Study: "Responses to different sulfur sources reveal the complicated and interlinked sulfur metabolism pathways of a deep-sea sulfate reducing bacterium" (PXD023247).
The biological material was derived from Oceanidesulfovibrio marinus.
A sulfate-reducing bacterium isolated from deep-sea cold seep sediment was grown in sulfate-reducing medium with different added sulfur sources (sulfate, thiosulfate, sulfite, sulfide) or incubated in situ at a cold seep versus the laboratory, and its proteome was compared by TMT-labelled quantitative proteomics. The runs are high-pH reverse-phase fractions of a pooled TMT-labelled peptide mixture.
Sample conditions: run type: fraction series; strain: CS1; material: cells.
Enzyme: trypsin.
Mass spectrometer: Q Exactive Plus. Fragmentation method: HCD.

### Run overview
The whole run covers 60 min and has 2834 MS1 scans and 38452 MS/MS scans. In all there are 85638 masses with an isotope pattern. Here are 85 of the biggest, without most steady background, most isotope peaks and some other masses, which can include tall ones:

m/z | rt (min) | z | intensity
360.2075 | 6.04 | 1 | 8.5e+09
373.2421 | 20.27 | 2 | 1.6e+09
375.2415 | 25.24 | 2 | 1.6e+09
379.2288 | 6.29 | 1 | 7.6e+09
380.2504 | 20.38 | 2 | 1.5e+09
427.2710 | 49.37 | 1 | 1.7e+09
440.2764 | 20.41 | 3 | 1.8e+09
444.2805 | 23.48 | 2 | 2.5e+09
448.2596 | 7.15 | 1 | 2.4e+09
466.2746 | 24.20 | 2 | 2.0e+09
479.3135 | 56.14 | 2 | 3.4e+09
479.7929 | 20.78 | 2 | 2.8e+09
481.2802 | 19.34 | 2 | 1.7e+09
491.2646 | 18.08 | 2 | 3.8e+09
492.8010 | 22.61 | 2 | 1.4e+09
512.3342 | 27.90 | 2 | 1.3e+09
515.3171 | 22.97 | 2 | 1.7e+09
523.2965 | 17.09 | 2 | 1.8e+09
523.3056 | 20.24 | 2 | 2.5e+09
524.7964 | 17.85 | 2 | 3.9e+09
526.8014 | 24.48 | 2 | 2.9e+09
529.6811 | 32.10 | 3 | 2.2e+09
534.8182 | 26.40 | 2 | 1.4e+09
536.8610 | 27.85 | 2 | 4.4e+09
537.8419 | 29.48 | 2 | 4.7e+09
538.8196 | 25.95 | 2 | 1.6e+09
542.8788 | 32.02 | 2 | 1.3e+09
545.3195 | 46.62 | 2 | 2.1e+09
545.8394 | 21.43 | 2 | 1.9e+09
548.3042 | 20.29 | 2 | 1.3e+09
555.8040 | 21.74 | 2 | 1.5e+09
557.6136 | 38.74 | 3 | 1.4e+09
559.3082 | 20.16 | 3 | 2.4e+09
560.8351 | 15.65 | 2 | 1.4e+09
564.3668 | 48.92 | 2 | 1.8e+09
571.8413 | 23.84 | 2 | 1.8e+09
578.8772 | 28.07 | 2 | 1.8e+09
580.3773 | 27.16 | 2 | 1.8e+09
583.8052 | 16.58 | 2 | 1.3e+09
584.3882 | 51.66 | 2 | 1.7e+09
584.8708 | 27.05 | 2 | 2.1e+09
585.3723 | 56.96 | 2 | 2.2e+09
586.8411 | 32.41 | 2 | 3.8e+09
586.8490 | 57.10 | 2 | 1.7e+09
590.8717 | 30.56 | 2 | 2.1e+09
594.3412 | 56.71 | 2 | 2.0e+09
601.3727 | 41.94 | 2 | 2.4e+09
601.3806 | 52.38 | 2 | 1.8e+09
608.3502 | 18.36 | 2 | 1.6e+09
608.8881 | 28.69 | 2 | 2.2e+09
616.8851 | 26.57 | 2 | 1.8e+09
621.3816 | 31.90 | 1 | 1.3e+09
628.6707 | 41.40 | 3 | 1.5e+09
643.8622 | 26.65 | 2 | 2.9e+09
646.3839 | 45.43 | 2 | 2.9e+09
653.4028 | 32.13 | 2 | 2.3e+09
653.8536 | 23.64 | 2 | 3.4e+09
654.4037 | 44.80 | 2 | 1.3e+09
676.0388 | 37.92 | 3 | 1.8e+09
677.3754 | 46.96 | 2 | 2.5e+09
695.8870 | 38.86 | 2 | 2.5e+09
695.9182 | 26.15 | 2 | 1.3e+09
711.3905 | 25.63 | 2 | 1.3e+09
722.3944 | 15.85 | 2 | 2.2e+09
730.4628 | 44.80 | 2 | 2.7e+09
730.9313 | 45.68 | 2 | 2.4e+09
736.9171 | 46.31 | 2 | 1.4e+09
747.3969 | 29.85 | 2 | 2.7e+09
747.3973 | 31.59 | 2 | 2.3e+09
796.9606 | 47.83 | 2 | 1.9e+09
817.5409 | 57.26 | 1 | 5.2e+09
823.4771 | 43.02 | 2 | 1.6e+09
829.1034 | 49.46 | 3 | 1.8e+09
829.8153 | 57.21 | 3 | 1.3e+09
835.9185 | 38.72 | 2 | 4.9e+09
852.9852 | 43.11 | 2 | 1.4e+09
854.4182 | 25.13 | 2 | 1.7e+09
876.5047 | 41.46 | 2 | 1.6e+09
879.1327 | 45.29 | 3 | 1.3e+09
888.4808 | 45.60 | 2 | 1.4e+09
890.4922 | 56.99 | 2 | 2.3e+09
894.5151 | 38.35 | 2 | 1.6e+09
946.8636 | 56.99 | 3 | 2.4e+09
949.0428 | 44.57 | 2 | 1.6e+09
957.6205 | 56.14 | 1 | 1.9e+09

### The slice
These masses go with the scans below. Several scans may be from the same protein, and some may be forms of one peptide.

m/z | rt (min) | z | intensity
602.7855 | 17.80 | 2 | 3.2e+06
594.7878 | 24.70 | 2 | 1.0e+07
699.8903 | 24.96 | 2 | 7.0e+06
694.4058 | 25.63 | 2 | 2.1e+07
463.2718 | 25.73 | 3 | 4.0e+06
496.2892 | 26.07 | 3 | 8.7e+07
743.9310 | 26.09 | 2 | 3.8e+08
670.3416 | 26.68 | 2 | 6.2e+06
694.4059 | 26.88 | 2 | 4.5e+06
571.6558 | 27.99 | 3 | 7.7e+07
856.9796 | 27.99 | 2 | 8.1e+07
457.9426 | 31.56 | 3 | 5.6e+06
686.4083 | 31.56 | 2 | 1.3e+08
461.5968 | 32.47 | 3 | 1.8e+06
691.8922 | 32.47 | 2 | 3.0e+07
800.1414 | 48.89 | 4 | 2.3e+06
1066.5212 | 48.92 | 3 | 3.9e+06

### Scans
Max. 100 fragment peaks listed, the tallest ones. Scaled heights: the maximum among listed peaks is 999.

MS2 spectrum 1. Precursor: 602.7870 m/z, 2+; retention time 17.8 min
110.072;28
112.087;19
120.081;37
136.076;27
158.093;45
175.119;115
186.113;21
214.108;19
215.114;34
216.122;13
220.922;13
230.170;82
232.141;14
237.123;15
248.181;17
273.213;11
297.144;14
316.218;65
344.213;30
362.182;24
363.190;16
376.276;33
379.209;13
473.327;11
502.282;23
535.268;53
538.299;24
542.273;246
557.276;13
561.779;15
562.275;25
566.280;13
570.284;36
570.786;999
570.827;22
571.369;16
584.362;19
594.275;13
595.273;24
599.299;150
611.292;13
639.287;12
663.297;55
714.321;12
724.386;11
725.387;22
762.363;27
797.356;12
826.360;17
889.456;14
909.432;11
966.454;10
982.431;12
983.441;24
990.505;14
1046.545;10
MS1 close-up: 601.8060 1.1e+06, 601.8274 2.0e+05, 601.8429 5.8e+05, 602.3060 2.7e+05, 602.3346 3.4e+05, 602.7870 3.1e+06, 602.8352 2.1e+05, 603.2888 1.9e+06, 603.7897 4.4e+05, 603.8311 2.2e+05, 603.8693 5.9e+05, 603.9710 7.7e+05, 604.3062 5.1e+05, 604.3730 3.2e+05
Candidates, best first:
- (tmt)-NM(ox)GN(deam)YFGR 98%
Protein: BMP family ABC transporter substrate-binding protein (DQK91_01575, A0A6P1ZQ49)
Annotated peaks:
112.087 imm(R-NH3)
120.081 imm(F)
136.076 imm(Y)
158.093 y1-NH3
175.119 y1
215.114 y2-NH3
230.170 intact tag
232.141 y2
316.218 a1
344.213 b1
362.182 y3-NH3
379.209 y3
542.273 y4
570.786 precursor-CH4SO 2+
594.275 precursor-NH3 2+
599.299 b4-CH4SO
663.297 b4
714.321 y6
762.363 b5-CH4SO
797.356 y7-CH4SO
826.360 b5
909.432 b6-CH4SO
966.454 b7-CH4SO

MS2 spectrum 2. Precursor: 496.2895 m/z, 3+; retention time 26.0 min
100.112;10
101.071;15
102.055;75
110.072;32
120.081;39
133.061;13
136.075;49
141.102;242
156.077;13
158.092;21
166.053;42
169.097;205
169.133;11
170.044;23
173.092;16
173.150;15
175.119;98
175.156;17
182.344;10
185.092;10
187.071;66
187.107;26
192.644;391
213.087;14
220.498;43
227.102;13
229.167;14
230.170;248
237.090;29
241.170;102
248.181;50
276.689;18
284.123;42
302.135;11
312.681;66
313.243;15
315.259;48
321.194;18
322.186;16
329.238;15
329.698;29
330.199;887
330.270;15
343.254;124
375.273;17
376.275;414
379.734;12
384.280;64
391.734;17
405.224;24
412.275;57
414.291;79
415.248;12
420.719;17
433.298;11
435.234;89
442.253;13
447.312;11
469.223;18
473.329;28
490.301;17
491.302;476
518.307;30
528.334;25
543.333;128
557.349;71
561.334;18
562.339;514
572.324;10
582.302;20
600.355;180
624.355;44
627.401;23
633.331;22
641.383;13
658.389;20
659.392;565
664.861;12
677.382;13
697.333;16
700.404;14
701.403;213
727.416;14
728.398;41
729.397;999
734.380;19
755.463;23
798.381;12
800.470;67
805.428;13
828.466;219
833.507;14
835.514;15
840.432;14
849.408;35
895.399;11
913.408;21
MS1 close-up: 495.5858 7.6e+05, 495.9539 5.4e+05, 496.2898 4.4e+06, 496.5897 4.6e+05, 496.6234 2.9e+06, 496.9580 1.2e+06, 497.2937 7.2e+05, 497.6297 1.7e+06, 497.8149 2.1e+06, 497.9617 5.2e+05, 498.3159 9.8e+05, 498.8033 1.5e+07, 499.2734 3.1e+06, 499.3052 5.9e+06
Candidates, best first:
- (tmt)-IAEGEVPADK(tmt) 99%
Protein: BMP family ABC transporter substrate-binding protein (DQK91_01575, A0A6P1ZQ49)
Annotated peaks:
102.055 imm(E)
141.102 int(PA-CO)
169.097 int(PA)
187.071 int(EG)
230.170 intact tag
284.123 int(PAD)
315.259 a1
321.194 y4-H2O 2+
330.199 y4 2+
343.254 b1
376.275 y1
379.734 y5 2+
414.291 b2
491.302 y2
543.333 b3
562.339 y3
600.355 b4
641.383 y4-H2O
659.392 y4
701.403 a5
729.397 b5
800.470 a6
828.466 b6

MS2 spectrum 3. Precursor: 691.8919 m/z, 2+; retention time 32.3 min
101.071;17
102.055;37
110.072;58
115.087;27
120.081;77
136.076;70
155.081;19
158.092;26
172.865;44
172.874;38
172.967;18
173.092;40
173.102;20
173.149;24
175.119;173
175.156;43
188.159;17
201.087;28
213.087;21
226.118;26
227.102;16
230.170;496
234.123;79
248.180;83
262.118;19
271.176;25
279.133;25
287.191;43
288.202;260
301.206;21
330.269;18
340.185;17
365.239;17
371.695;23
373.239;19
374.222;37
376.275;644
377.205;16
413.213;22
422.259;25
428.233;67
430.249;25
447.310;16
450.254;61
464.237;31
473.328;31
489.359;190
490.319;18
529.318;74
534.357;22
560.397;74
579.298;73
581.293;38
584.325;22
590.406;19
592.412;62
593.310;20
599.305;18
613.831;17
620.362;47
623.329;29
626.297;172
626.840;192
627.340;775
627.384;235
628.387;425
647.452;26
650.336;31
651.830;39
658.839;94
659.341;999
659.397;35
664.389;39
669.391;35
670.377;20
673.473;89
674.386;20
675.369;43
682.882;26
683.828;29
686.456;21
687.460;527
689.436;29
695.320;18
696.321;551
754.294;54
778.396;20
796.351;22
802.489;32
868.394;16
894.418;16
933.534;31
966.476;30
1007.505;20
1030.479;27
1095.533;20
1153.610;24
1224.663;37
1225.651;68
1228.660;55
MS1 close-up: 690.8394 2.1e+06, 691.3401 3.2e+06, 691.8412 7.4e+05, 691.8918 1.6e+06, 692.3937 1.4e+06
Candidates, best first:
- (tmt)-GYMDPTLK(tmt) 99%
Protein: BMP family ABC transporter substrate-binding protein (DQK91_01575, A0A6P1ZQ49)
Annotated peaks:
136.076 imm(Y)
230.170 intact tag
287.191 b1
376.275 y1
422.259 a2
450.254 b2
489.359 y2
581.293 b3
590.406 y3
682.882 precursor-H2O 2+
687.460 y4
696.321 b4
802.489 y5
894.418 b6
933.534 y6
1007.505 b7

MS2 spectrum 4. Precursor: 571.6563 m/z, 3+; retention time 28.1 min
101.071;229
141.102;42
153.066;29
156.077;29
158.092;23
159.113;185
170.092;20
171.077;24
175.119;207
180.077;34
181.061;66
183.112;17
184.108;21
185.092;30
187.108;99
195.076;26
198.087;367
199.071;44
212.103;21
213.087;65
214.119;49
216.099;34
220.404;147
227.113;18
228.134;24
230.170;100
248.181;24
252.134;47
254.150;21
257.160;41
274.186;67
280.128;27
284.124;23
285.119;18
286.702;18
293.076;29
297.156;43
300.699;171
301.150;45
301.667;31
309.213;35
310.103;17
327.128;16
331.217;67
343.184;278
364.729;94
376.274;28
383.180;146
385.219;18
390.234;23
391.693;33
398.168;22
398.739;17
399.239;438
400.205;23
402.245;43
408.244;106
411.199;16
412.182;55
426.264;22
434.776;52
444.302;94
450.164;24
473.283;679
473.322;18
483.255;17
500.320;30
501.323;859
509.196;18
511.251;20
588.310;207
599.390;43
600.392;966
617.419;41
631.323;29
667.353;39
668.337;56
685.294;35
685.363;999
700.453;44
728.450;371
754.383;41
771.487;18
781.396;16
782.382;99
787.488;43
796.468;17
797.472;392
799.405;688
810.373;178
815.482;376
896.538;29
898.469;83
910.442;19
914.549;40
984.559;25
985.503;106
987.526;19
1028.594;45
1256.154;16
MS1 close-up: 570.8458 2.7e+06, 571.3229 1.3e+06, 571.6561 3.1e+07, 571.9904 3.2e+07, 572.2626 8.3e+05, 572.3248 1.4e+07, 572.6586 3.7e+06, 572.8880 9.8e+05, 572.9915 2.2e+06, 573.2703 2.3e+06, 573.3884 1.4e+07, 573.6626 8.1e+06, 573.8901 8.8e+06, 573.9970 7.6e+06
Candidates, best first:
- (tmt)-TLGVQSVNPDAQVR 99%
Protein: BMP family ABC transporter substrate-binding protein (DQK91_01575, A0A6P1ZQ49)
Annotated peaks:
101.071 imm(Q)
158.092 y1-NH3
159.113 int(SV-CO)
175.119 y1
184.108 int(NP-CO)
185.092 int(PD-CO)
187.108 int(SV)
198.087 int(QS-H2O)
212.103 int(NP)
213.087 int(PD)
214.119 int(VN)
216.099 int(QS)
228.134 int(VQ)
230.170 intact tag
257.160 y2-NH3
274.186 y2
284.124 int(PDA)
301.150 int(SVN)
327.128 int(NPD)
331.217 b1
343.184 y6 2+
385.219 y3-NH3
391.693 y7-NH3 2+
398.168 int(NPDA)
400.205 y7 2+
402.245 y3
412.182 int(PDAQ)
444.302 b2
473.283 y4
501.323 b3
511.251 int(PDAQV)
588.310 y5
600.392 b4
667.353 y6-H2O
668.337 y6-NH3
685.363 y6
700.453 a5
728.450 b5
781.396 y7-H2O
782.382 y7-NH3
787.488 a6
797.472 b6-H2O
799.405 y7
815.482 b6
896.538 b7-H2O
898.469 y8
914.549 b7
985.503 y9
1028.594 b8

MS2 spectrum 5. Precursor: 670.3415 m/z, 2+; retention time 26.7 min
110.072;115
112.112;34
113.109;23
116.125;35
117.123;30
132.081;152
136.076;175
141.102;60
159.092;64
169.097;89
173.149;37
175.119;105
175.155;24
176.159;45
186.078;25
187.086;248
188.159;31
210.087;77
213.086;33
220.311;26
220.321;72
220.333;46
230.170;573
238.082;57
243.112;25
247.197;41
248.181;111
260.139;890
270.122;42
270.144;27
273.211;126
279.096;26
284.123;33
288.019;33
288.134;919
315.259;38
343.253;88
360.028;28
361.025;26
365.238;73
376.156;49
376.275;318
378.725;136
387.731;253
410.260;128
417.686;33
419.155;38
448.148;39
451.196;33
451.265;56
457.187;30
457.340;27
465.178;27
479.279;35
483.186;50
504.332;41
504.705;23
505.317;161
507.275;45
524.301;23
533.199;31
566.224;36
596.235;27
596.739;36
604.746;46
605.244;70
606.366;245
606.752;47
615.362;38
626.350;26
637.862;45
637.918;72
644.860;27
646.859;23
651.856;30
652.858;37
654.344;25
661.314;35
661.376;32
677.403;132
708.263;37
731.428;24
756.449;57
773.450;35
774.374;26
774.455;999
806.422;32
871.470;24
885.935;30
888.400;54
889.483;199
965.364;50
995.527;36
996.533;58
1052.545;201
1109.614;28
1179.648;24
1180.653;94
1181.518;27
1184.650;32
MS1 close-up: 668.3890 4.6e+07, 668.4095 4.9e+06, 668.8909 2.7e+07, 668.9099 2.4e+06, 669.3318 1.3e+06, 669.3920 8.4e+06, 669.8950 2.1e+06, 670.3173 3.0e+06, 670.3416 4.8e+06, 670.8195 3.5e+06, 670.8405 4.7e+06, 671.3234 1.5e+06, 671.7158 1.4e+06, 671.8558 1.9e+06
Candidates, best first:
- TWYDPATEK(tmt) 99%
Protein: BMP family ABC transporter substrate-binding protein (DQK91_01575, A0A6P1ZQ49)
Annotated peaks:
136.076 imm(Y)
141.102 int(PA-CO)
159.092 imm(W)
169.097 int(PA)
213.086 int(DP)
230.170 intact tag
260.139 a2
270.122 b2-H2O
270.144 int(PAT)
279.096 int(YD)
284.123 int(DPA)
288.134 b2
376.275 y1
378.725 y5-H2O 2+
387.731 y5 2+
451.196 b3
465.178 int(WYD)
505.317 y2
566.224 b4
606.366 y3
677.403 y4
756.449 y5-H2O
774.455 y5
871.470 y6-H2O
889.483 y6
1052.545 y7

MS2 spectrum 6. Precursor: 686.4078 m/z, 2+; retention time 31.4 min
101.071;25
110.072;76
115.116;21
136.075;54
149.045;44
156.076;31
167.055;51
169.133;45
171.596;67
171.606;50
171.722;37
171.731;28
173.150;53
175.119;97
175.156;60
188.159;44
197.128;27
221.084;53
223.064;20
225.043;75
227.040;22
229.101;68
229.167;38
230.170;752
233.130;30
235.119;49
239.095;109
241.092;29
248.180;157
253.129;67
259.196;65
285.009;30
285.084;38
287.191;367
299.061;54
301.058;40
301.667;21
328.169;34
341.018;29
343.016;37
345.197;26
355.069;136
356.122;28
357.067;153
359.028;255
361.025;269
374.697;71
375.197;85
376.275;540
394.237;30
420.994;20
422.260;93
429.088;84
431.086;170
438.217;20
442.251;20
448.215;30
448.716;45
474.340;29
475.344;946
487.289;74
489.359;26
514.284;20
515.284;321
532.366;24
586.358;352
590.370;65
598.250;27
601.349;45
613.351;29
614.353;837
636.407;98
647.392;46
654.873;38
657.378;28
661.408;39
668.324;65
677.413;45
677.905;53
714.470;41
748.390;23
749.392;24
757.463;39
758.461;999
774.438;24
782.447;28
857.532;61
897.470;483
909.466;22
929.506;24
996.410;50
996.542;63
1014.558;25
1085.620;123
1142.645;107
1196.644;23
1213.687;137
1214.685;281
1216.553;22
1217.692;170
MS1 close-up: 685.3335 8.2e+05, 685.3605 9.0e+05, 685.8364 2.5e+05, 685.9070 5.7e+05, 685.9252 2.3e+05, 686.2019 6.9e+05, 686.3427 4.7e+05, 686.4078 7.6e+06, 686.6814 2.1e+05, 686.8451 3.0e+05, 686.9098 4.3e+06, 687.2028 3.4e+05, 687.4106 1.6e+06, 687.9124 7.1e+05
Candidates, best first:
- (tmt)-GPMVPADVK(tmt) 99%
Protein: BMP family ABC transporter substrate-binding protein (DQK91_01575, A0A6P1ZQ49)
Annotated peaks:
169.133 int(VP-CO)
197.128 int(VP)
229.101 int(PM)
230.170 intact tag
259.196 a1
287.191 b1
328.169 int(PMV)
376.275 y1
475.344 y2
487.289 a3
515.284 b3
586.358 a4
590.370 y3
614.353 b4
661.408 y4
758.461 y5
782.447 b6
857.532 y6
897.470 b7
996.542 b8
1085.620 y8

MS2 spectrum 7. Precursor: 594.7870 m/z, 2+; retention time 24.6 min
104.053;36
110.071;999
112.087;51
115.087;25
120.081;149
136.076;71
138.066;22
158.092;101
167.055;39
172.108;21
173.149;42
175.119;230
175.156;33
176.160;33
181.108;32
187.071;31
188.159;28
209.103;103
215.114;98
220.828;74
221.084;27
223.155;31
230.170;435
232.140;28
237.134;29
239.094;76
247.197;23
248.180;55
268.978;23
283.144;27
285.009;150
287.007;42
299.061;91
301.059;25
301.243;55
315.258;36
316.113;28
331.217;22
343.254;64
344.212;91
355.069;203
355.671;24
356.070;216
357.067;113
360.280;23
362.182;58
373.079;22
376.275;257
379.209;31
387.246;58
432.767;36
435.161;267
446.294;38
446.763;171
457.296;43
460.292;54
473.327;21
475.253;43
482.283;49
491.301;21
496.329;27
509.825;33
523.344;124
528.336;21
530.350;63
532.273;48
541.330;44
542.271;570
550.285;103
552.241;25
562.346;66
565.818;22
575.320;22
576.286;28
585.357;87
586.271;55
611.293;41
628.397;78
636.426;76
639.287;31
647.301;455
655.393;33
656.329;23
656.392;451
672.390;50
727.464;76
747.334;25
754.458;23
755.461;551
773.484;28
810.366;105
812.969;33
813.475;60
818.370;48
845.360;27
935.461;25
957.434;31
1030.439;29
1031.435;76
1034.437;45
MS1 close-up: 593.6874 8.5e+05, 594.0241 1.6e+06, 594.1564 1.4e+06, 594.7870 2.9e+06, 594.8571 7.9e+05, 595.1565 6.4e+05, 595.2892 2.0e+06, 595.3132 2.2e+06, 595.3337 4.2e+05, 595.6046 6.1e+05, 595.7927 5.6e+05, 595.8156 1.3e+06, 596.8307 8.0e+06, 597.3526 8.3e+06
Compared with scan 1, this peptide measures about 16.00 Da lighter. Recurring here: that scan's b1, y1, y2, y3 and y4. Shifted by that mass: scan 1's b4 to 647.301, b5 to 810.366.
Candidates, best first:
- (tmt)-NMGN(deam)YFGR 99%
Protein: BMP family ABC transporter substrate-binding protein (DQK91_01575, A0A6P1ZQ49)
Annotated peaks:
104.053 imm(M)
112.087 imm(R-NH3)
120.081 imm(F)
136.076 imm(Y)
158.092 y1-NH3
175.119 y1
215.114 y2-NH3
230.170 intact tag
232.140 y2
344.212 b1
362.182 y3-NH3
379.209 y3
475.253 b2
532.273 b3
542.271 y4
586.271 precursor-NH3 2+
647.301 b4
810.366 b5
845.360 y7
957.434 b6

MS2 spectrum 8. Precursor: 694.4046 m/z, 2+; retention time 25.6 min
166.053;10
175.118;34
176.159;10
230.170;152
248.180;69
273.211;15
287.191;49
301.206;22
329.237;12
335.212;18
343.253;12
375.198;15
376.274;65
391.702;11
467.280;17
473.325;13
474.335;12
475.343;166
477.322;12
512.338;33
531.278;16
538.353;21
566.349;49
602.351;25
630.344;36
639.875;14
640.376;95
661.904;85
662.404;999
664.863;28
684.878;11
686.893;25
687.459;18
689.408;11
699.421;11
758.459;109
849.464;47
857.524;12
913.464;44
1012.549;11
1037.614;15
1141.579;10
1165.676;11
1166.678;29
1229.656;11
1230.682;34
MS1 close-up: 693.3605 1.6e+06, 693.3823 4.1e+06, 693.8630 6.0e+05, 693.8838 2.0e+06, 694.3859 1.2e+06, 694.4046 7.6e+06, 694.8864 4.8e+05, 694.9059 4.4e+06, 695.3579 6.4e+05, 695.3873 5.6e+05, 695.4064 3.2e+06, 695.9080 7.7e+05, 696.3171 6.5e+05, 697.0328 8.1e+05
Compared with scan 6, this peptide measures about 15.99 Da heavier. The peaks in common include that scan's b1, y1, y2, y5 and y6. Moved by the same mass: scan 6's b3 to 531.278, b4 to 630.344, b7 to 913.464.
Candidates, best first:
- (tmt)-GPM(ox)VPADVK(tmt) 99%
Protein: BMP family ABC transporter substrate-binding protein (DQK91_01575, A0A6P1ZQ49)
Annotated peaks:
230.170 intact tag
287.191 b1
376.274 y1
467.280 b3-CH4SO
475.343 y2
531.278 b3
566.349 b4-CH4SO
602.351 a4
630.344 b4
662.404 precursor-CH4SO 2+
758.459 y5
849.464 b7-CH4SO
857.524 y6
913.464 b7
1037.614 y8-CH4SO

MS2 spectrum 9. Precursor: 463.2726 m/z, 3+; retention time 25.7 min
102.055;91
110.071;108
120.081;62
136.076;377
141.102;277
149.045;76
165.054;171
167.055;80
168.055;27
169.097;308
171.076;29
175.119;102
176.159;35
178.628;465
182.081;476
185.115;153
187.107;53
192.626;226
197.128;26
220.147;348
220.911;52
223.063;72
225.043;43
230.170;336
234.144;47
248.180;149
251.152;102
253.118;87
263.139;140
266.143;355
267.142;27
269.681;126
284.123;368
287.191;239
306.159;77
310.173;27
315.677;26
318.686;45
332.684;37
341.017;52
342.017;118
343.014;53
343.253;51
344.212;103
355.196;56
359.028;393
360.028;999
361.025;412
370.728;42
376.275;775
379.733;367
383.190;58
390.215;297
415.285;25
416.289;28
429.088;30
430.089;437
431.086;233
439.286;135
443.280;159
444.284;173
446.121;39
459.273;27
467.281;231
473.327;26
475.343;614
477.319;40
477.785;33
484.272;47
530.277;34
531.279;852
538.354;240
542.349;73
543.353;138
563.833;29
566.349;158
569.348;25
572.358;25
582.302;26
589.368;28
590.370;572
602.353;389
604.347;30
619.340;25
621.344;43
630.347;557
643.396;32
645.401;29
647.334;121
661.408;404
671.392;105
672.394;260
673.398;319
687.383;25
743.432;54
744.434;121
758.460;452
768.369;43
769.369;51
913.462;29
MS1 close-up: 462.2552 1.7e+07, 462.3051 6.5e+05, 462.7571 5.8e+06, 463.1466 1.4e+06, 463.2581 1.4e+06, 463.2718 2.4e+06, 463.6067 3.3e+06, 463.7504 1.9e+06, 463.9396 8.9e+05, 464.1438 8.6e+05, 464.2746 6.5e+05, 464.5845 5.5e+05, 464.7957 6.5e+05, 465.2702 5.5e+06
The same neutral mass as scan 8, in a different charge state and at about the same time. Shared peaks include scan 8's b1, b3, b4, b7, y1, y2 and y5.
Candidates, best first:
- (tmt)-GPM(ox)VPADVK(tmt) 99%
Protein: BMP family ABC transporter substrate-binding protein (DQK91_01575, A0A6P1ZQ49)
Annotated peaks:
230.170 intact tag
284.123 int(PAD)
287.191 b1
370.728 y5-H2O 2+
376.275 y1
379.733 y5 2+
383.190 int(VPAD)
467.281 b3-CH4SO
475.343 y2
531.279 b3
566.349 b4-CH4SO
572.358 y3-H2O
590.370 y3
602.353 a4
630.347 b4
643.396 y4-H2O
661.408 y4
758.460 y5
913.462 b7

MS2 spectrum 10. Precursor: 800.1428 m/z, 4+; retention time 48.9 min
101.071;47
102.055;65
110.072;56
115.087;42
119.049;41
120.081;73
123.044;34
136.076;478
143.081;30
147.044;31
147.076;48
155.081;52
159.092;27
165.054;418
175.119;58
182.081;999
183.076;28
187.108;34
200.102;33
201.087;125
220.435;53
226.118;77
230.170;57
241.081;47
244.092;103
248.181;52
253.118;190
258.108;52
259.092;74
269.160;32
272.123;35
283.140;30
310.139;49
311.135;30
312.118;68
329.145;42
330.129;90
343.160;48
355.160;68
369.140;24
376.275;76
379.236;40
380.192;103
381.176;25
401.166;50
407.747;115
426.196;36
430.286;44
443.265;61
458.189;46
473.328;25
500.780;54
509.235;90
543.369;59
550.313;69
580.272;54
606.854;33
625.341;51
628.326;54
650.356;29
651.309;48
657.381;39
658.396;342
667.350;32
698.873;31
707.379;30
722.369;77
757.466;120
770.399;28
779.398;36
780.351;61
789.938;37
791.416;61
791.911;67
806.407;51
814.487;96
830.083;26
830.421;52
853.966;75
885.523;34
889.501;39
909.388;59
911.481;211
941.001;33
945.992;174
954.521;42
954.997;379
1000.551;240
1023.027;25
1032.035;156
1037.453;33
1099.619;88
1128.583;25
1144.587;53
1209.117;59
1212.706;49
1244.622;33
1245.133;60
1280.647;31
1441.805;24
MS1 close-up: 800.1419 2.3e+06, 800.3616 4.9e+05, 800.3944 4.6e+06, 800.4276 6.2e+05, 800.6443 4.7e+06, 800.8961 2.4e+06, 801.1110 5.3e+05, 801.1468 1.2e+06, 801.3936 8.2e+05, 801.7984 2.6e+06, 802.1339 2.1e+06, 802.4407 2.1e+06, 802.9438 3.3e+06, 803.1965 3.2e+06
Candidates, best first:
- (tmt)-SLLDVGADVITQHQDSPGPQEAAEEAGAY 99%
Protein: BMP family ABC transporter substrate-binding protein (DQK91_01575, A0A6P1ZQ49)
Annotated peaks:
101.071 imm(Q)
102.055 imm(E)
110.072 imm(H)
115.087 int(AA-CO)
136.076 imm(Y)
143.081 int(AA)
155.081 int(PG)
182.081 y1
183.076 int(EA-H2O)
200.102 int(AGA)
201.087 int(EA)
226.118 int(PQ)
230.170 intact tag
241.081 int(EE-H2O)
244.092 int(QD)
253.118 y2
258.108 int(QE)
259.092 int(EE)
272.123 int(DVG)
283.140 int(GPQ)
310.139 y3
311.135 int(QEA-H2O)
312.118 int(AEE-H2O)
329.145 int(QEA)
330.129 int(AEE)
343.160 int(DVGA)
355.160 int(PQE)
380.192 int(PGPQ)
381.176 y4
401.166 int(EAAE)
426.196 int(PQEA)
430.286 b2
509.235 int(PGPQE)
543.369 b3
580.272 int(PGPQEA)
658.396 b4
757.466 b5
789.938 b13 2+
814.487 b6
853.966 b14 2+
885.523 b7
911.481 b15 2+
945.992 b16-H2O 2+
954.997 b16 2+
1000.551 b8
1023.027 b18-H2O 2+
1032.035 b18 2+
1099.619 b9
1144.587 b20 2+
1209.117 b21 2+
1212.706 b10
1244.622 b22 2+
1245.133 b22 2+ iso1
1441.805 b12

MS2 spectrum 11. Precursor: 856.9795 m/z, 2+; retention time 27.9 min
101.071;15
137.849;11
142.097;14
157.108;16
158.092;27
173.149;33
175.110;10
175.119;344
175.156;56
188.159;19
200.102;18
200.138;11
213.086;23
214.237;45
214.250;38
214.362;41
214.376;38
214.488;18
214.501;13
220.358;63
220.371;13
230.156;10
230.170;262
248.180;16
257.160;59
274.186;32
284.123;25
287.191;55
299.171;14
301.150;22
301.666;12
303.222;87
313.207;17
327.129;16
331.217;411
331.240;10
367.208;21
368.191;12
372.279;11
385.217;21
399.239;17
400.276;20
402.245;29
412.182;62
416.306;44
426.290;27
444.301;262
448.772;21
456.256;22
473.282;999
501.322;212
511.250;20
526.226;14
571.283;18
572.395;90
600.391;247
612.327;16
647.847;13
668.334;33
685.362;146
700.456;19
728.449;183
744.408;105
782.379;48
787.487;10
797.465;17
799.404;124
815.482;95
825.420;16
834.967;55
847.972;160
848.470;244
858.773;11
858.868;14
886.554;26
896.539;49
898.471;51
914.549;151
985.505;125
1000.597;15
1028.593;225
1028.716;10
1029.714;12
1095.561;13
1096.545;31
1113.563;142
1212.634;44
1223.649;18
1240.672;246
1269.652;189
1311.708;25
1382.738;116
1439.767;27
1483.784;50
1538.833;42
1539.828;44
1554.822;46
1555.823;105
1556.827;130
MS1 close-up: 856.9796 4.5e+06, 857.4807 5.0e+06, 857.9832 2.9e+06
Same neutral mass as scan 4, in a different charge state and at about the same time. Recurring here: scan 4's y1, y2, y3, y4, y6, y7, y8 and y9.
Candidates, best first:
- (tmt)-TLGVQSVNPDAQVR 99%
Protein: BMP family ABC transporter substrate-binding protein (DQK91_01575, A0A6P1ZQ49)
Annotated peaks:
101.071 imm(Q)
157.108 y1-H2O
158.092 y1-NH3
175.119 y1
200.102 int(AQ)
213.086 int(PD)
230.170 intact tag
257.160 y2-NH3
274.186 y2
284.123 int(PDA)
299.171 int(AQV)
301.150 int(SVN)
303.222 a1
327.129 int(NPD)
331.217 b1
385.217 y3-NH3
402.245 y3
412.182 int(PDAQ)
416.306 a2
426.290 b2-H2O
444.301 b2
456.256 y4-NH3
473.282 y4
501.322 b3
511.250 int(PDAQV)
571.283 y5-NH3
572.395 a4
600.391 b4
668.334 y6-NH3
685.362 y6
700.456 a5
728.449 b5
782.379 y7-NH3
787.487 a6
797.465 b6-H2O
799.404 y7
815.482 b6
847.972 precursor-H2O 2+
848.470 precursor-NH3 2+
886.554 a7
896.539 b7-H2O
898.471 y8
914.549 b7
985.505 y9
1000.597 a8
1028.593 b8
1095.561 y10-H2O
1096.545 y10-NH3
1113.563 y10
1212.634 y11
1223.649 b10-NH3
1240.672 b10
1269.652 y12
1311.708 b11
1382.738 y13
1439.767 b12
1538.833 b13
1539.828 b13 iso1

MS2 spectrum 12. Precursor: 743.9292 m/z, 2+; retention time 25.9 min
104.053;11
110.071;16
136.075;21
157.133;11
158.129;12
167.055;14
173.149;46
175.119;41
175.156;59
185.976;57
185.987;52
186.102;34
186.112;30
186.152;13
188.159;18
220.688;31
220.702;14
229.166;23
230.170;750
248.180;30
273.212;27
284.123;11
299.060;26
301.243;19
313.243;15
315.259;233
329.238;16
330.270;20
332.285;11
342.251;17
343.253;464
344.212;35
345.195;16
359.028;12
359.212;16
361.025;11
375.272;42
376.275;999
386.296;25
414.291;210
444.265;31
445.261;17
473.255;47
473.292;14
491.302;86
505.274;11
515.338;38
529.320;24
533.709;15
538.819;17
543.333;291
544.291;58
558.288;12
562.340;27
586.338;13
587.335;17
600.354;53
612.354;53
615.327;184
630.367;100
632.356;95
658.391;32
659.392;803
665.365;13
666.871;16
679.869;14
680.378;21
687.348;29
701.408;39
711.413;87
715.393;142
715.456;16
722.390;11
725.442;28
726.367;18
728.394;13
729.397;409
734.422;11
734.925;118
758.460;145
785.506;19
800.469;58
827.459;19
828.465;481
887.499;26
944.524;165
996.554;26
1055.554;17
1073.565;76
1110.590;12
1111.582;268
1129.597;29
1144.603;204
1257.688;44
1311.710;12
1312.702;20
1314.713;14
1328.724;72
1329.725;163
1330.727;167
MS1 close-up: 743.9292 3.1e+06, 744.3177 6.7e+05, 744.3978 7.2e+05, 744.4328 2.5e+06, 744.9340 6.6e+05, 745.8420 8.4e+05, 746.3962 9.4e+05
Same neutral mass as scan 2, at another charge and at about the same time. The peaks in common include that scan's b3, b4, b5, b6, y1, y2, y3 and y4.
Candidates, best first:
- (tmt)-IAEGEVPADK(tmt) 99%
Protein: BMP family ABC transporter substrate-binding protein (DQK91_01575, A0A6P1ZQ49)
Annotated peaks:
230.170 intact tag
284.123 int(PAD)
315.259 a1
343.253 b1
376.275 y1
386.296 a2
414.291 b2
473.292 y2-H2O
491.302 y2
515.338 a3
543.333 b3
562.340 y3
600.354 b4
659.392 y4
729.397 b5
734.925 precursor-H2O 2+
758.460 y5
800.469 a6
828.465 b6
887.499 y6
944.524 y7
996.554 b8
1055.554 y8-H2O
1073.565 y8
1111.582 b9
1144.603 y9

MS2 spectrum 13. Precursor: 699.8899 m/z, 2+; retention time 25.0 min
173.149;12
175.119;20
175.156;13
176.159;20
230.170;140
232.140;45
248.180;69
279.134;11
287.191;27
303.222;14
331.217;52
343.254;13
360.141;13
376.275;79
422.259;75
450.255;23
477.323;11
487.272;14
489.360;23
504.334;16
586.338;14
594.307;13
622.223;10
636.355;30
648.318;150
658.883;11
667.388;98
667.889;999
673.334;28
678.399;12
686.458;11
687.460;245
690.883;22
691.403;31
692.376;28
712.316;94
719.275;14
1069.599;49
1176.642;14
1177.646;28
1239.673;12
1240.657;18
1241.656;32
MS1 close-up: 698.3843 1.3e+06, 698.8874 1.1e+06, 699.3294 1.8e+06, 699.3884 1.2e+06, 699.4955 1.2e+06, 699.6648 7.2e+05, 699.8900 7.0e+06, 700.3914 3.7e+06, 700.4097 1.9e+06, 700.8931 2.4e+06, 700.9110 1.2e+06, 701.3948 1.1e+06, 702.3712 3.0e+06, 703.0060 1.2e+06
Relative to scan 3, this peptide measures about 16.00 Da heavier. Shared peaks include that scan's b1, b2, y1, y2 and y4. Moved by the same mass: that scan's b4 to 712.316.
Candidates, best first:
- (tmt)-GYM(ox)DPTLK(tmt) 99%
Protein: BMP family ABC transporter substrate-binding protein (DQK91_01575, A0A6P1ZQ49)
Annotated peaks:
230.170 intact tag
287.191 b1
376.275 y1
422.259 a2
450.255 b2
489.360 y2
648.318 b4-CH4SO
667.889 precursor-CH4SO 2+
687.460 y4
690.883 precursor-H2O 2+
712.316 b4

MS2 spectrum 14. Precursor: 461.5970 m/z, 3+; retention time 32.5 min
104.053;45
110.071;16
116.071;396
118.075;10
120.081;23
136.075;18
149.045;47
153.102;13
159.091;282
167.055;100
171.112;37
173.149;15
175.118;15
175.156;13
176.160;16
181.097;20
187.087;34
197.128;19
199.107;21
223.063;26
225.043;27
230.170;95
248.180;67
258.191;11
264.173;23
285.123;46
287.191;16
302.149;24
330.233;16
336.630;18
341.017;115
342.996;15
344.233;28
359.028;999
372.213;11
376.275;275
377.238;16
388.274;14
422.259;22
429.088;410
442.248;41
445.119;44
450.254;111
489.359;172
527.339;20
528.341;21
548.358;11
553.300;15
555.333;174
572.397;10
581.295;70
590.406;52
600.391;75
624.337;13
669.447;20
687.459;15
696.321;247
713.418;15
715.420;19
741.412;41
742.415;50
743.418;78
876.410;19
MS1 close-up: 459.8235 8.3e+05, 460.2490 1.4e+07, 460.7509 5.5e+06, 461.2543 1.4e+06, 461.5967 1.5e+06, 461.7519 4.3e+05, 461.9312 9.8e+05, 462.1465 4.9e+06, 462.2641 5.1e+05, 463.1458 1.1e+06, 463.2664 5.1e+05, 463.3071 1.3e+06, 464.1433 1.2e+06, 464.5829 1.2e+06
The same neutral mass as scan 3, at another charge and at about the same time. The peaks in common include scan 3's b1, b2, b3, b4, y1, y2, y3 and y4.
Candidates, best first:
- (tmt)-GYMDPTLK(tmt) 99%
Protein: BMP family ABC transporter substrate-binding protein (DQK91_01575, A0A6P1ZQ49)
Annotated peaks:
104.053 imm(M)
136.075 imm(Y)
230.170 intact tag
287.191 b1
344.233 y4 2+
376.275 y1
422.259 a2
450.254 b2
489.359 y2
553.300 a3
572.397 y3-H2O
581.295 b3
590.406 y3
669.447 y4-H2O
687.459 y4
696.321 b4
876.410 b6-H2O

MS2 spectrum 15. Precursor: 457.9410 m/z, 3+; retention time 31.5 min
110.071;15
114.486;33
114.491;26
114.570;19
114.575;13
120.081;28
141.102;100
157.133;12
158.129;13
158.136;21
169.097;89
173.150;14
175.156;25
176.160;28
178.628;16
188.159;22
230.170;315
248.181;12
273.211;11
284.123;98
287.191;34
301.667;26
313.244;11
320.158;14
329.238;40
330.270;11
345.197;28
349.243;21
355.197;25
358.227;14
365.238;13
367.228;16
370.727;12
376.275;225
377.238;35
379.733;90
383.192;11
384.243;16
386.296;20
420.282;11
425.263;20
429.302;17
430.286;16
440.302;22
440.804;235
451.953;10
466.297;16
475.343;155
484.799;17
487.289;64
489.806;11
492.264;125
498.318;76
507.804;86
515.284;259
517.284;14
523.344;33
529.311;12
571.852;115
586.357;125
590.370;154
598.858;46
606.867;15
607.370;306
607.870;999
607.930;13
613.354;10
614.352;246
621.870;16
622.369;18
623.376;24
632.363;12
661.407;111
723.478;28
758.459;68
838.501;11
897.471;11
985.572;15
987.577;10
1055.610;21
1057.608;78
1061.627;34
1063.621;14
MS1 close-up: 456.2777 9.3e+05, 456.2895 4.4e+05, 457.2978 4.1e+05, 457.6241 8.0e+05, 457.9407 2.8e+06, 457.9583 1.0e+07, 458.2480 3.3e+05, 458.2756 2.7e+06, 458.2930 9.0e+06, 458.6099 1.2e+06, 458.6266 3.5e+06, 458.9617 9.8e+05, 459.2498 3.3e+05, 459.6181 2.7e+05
Same neutral mass as scan 6, at another charge and at about the same time. The peaks in common include that scan's b3, b4, b7, y1, y2, y3, y4 and y5.
Candidates, best first:
- (tmt)-GPMVPADVK(tmt) 99%
Protein: BMP family ABC transporter substrate-binding protein (DQK91_01575, A0A6P1ZQ49)
Annotated peaks:
230.170 intact tag
284.123 int(PAD)
287.191 b1
370.727 y5-H2O 2+
376.275 y1
379.733 y5 2+
383.192 int(VPAD)
384.243 b2
475.343 y2
487.289 a3
515.284 b3
586.357 a4
590.370 y3
614.352 b4
661.407 y4
758.459 y5
897.471 b7

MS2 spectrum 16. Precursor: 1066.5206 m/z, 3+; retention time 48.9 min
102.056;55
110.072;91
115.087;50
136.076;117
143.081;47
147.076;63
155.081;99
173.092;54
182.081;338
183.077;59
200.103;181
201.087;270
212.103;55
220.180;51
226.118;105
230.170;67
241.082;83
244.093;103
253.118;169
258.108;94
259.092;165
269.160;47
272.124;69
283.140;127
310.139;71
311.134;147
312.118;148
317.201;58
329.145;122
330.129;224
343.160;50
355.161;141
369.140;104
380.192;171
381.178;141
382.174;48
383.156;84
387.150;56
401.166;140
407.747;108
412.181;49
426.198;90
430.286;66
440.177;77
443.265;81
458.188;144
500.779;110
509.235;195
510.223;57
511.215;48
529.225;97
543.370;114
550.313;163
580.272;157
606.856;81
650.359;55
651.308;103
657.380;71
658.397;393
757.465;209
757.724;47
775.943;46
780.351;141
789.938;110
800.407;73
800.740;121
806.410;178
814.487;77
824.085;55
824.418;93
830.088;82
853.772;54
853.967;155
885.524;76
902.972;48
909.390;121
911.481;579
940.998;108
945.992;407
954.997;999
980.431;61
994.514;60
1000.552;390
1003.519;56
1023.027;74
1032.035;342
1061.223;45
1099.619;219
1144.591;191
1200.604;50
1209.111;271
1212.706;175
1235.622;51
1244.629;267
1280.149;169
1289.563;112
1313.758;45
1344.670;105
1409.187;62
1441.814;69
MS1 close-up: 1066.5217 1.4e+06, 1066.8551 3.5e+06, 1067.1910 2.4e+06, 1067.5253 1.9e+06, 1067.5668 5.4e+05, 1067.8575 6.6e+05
Same neutral mass as scan 10, at another charge and at about the same time. Shared peaks include that scan's b18 2+, b20 2+, b21 2+, b22 2+, y1, y2, y3 and y4.
Candidates, best first:
- (tmt)-SLLDVGADVITQHQDSPGPQEAAEEAGAY 99%
Protein: BMP family ABC transporter substrate-binding protein (DQK91_01575, A0A6P1ZQ49)
Annotated peaks:
102.056 imm(E)
110.072 imm(H)
115.087 int(AA-CO)
136.076 imm(Y)
143.081 int(AA)
155.081 int(PG)
173.092 int(EA-CO)
182.081 y1
183.077 int(EA-H2O)
200.103 int(AGA)
201.087 int(EA)
226.118 int(PQ)
230.170 intact tag
241.082 int(EE-H2O)
244.093 int(QD)
253.118 y2
258.108 int(QE)
259.092 int(EE)
272.124 int(DVG)
283.140 int(GPQ)
310.139 y3
311.134 int(QEA-H2O)
312.118 int(AEE-H2O)
317.201 b1
329.145 int(QEA)
330.129 int(AEE)
343.160 int(DVGA)
355.161 int(PQE)
380.192 int(PGPQ)
381.178 y4
387.150 int(EEAG)
401.166 int(EAAE)
412.181 int(GPQE)
426.198 int(PQEA)
430.286 b2
509.235 int(PGPQE)
510.223 y5
543.370 b3
580.272 int(PGPQEA)
658.397 b4
757.465 b5
789.938 b13 2+
814.487 b6
853.967 b14 2+
885.524 b7
902.972 b15-NH3 2+
911.481 b15 2+
945.992 b16-H2O 2+
954.997 b16 2+
994.514 b17-H2O 2+
1000.552 b8
1003.519 b17 2+
1023.027 b18-H2O 2+
1032.035 b18 2+
1099.619 b9
1144.591 b20 2+
1200.604 b21-NH3 2+
1209.111 b21 2+
1212.706 b10
1235.622 b22-H2O 2+
1244.629 b22 2+
1280.149 b23 2+
1289.563 y13
1313.758 b11
1344.670 b24 2+
1409.187 b25 2+
1441.814 b12

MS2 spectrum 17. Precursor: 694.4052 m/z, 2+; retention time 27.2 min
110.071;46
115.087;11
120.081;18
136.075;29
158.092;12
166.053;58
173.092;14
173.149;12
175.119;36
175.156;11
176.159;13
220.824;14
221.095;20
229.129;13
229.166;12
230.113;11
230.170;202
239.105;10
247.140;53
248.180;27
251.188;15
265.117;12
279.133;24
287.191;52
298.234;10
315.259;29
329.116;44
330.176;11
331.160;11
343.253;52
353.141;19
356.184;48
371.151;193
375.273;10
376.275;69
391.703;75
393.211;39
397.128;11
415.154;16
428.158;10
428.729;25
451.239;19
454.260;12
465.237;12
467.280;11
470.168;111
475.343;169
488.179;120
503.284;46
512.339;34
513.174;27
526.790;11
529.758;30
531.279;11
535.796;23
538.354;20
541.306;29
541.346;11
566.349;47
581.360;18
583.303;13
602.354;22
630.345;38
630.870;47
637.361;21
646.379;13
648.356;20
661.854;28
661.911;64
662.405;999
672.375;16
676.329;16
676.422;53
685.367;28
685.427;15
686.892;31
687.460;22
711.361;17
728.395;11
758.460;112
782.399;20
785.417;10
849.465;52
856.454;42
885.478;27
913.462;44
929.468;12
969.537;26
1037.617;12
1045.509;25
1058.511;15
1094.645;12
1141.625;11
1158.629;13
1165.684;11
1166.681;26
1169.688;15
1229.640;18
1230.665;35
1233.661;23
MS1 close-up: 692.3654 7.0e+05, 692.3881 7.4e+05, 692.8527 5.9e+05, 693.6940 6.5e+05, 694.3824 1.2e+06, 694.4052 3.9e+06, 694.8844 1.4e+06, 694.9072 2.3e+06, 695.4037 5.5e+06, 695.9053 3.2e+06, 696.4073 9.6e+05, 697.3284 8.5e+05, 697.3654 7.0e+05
The same neutral mass as scan 9, at another charge, but 2 min later. The peaks in common include scan 9's b1, b3, b4, b7, y1, y2 and y5.
Candidates, best first:
- (tmt)-GPM(ox)VPADVK(tmt) 55%
- something unlisted 45%
Protein: BMP family ABC transporter substrate-binding protein (DQK91_01575, A0A6P1ZQ49), if the peptide is right
Annotated peaks:
230.170 intact tag
287.191 b1
376.275 y1
467.280 b3-CH4SO
475.343 y2
503.284 a3
531.279 b3
566.349 b4-CH4SO
602.354 a4
630.345 b4
662.405 precursor-CH4SO 2+
758.460 y5
849.465 b7-CH4SO
913.462 b7
1037.617 y8-CH4SO

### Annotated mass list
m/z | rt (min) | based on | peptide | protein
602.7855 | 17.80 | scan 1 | (tmt)-NM(ox)GN(deam)YFGR | BMP family ABC transporter substrate-binding protein (A0A6P1ZQ49)
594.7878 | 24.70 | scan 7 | (tmt)-NMGN(deam)YFGR | BMP family ABC transporter substrate-binding protein (A0A6P1ZQ49)
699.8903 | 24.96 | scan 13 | (tmt)-GYM(ox)DPTLK(tmt) | BMP family ABC transporter substrate-binding protein (A0A6P1ZQ49)
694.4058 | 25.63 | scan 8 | (tmt)-GPM(ox)VPADVK(tmt) | BMP family ABC transporter substrate-binding protein (A0A6P1ZQ49)
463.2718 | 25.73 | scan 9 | (tmt)-GPM(ox)VPADVK(tmt) | BMP family ABC transporter substrate-binding protein (A0A6P1ZQ49)
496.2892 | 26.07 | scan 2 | (tmt)-IAEGEVPADK(tmt) | BMP family ABC transporter substrate-binding protein (A0A6P1ZQ49)
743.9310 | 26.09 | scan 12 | (tmt)-IAEGEVPADK(tmt) | BMP family ABC transporter substrate-binding protein (A0A6P1ZQ49)
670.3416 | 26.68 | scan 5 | TWYDPATEK(tmt) | BMP family ABC transporter substrate-binding protein (A0A6P1ZQ49)
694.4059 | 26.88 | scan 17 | (tmt)-GPM(ox)VPADVK(tmt) (uncertain) | BMP family ABC transporter substrate-binding protein (A0A6P1ZQ49), if the peptide is right
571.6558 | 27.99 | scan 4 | (tmt)-TLGVQSVNPDAQVR | BMP family ABC transporter substrate-binding protein (A0A6P1ZQ49)
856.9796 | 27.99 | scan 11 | (tmt)-TLGVQSVNPDAQVR | BMP family ABC transporter substrate-binding protein (A0A6P1ZQ49)
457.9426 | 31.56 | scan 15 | (tmt)-GPMVPADVK(tmt) | BMP family ABC transporter substrate-binding protein (A0A6P1ZQ49)
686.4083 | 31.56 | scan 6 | (tmt)-GPMVPADVK(tmt) | BMP family ABC transporter substrate-binding protein (A0A6P1ZQ49)
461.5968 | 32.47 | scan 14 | (tmt)-GYMDPTLK(tmt) | BMP family ABC transporter substrate-binding protein (A0A6P1ZQ49)
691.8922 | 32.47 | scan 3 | (tmt)-GYMDPTLK(tmt) | BMP family ABC transporter substrate-binding protein (A0A6P1ZQ49)
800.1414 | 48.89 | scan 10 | (tmt)-SLLDVGADVITQHQDSPGPQEAAEEAGAY | BMP family ABC transporter substrate-binding protein (A0A6P1ZQ49)
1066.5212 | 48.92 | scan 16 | (tmt)-SLLDVGADVITQHQDSPGPQEAAEEAGAY | BMP family ABC transporter substrate-binding protein (A0A6P1ZQ49)

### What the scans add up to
- Scans 1, 2, 3, 4, 5, 6, 7, 8, 9, 10, 11, 12, 13, 14, 15 and 16: 7 peptides of BMP family ABC transporter substrate-binding protein (DQK91_01575, A0A6P1ZQ49). These scans cover residues 96-103, 124-131, 171-184, 190-198, 203-231, 291-299 and 330-339 of its 356 residues. Scan 17 may belong here too.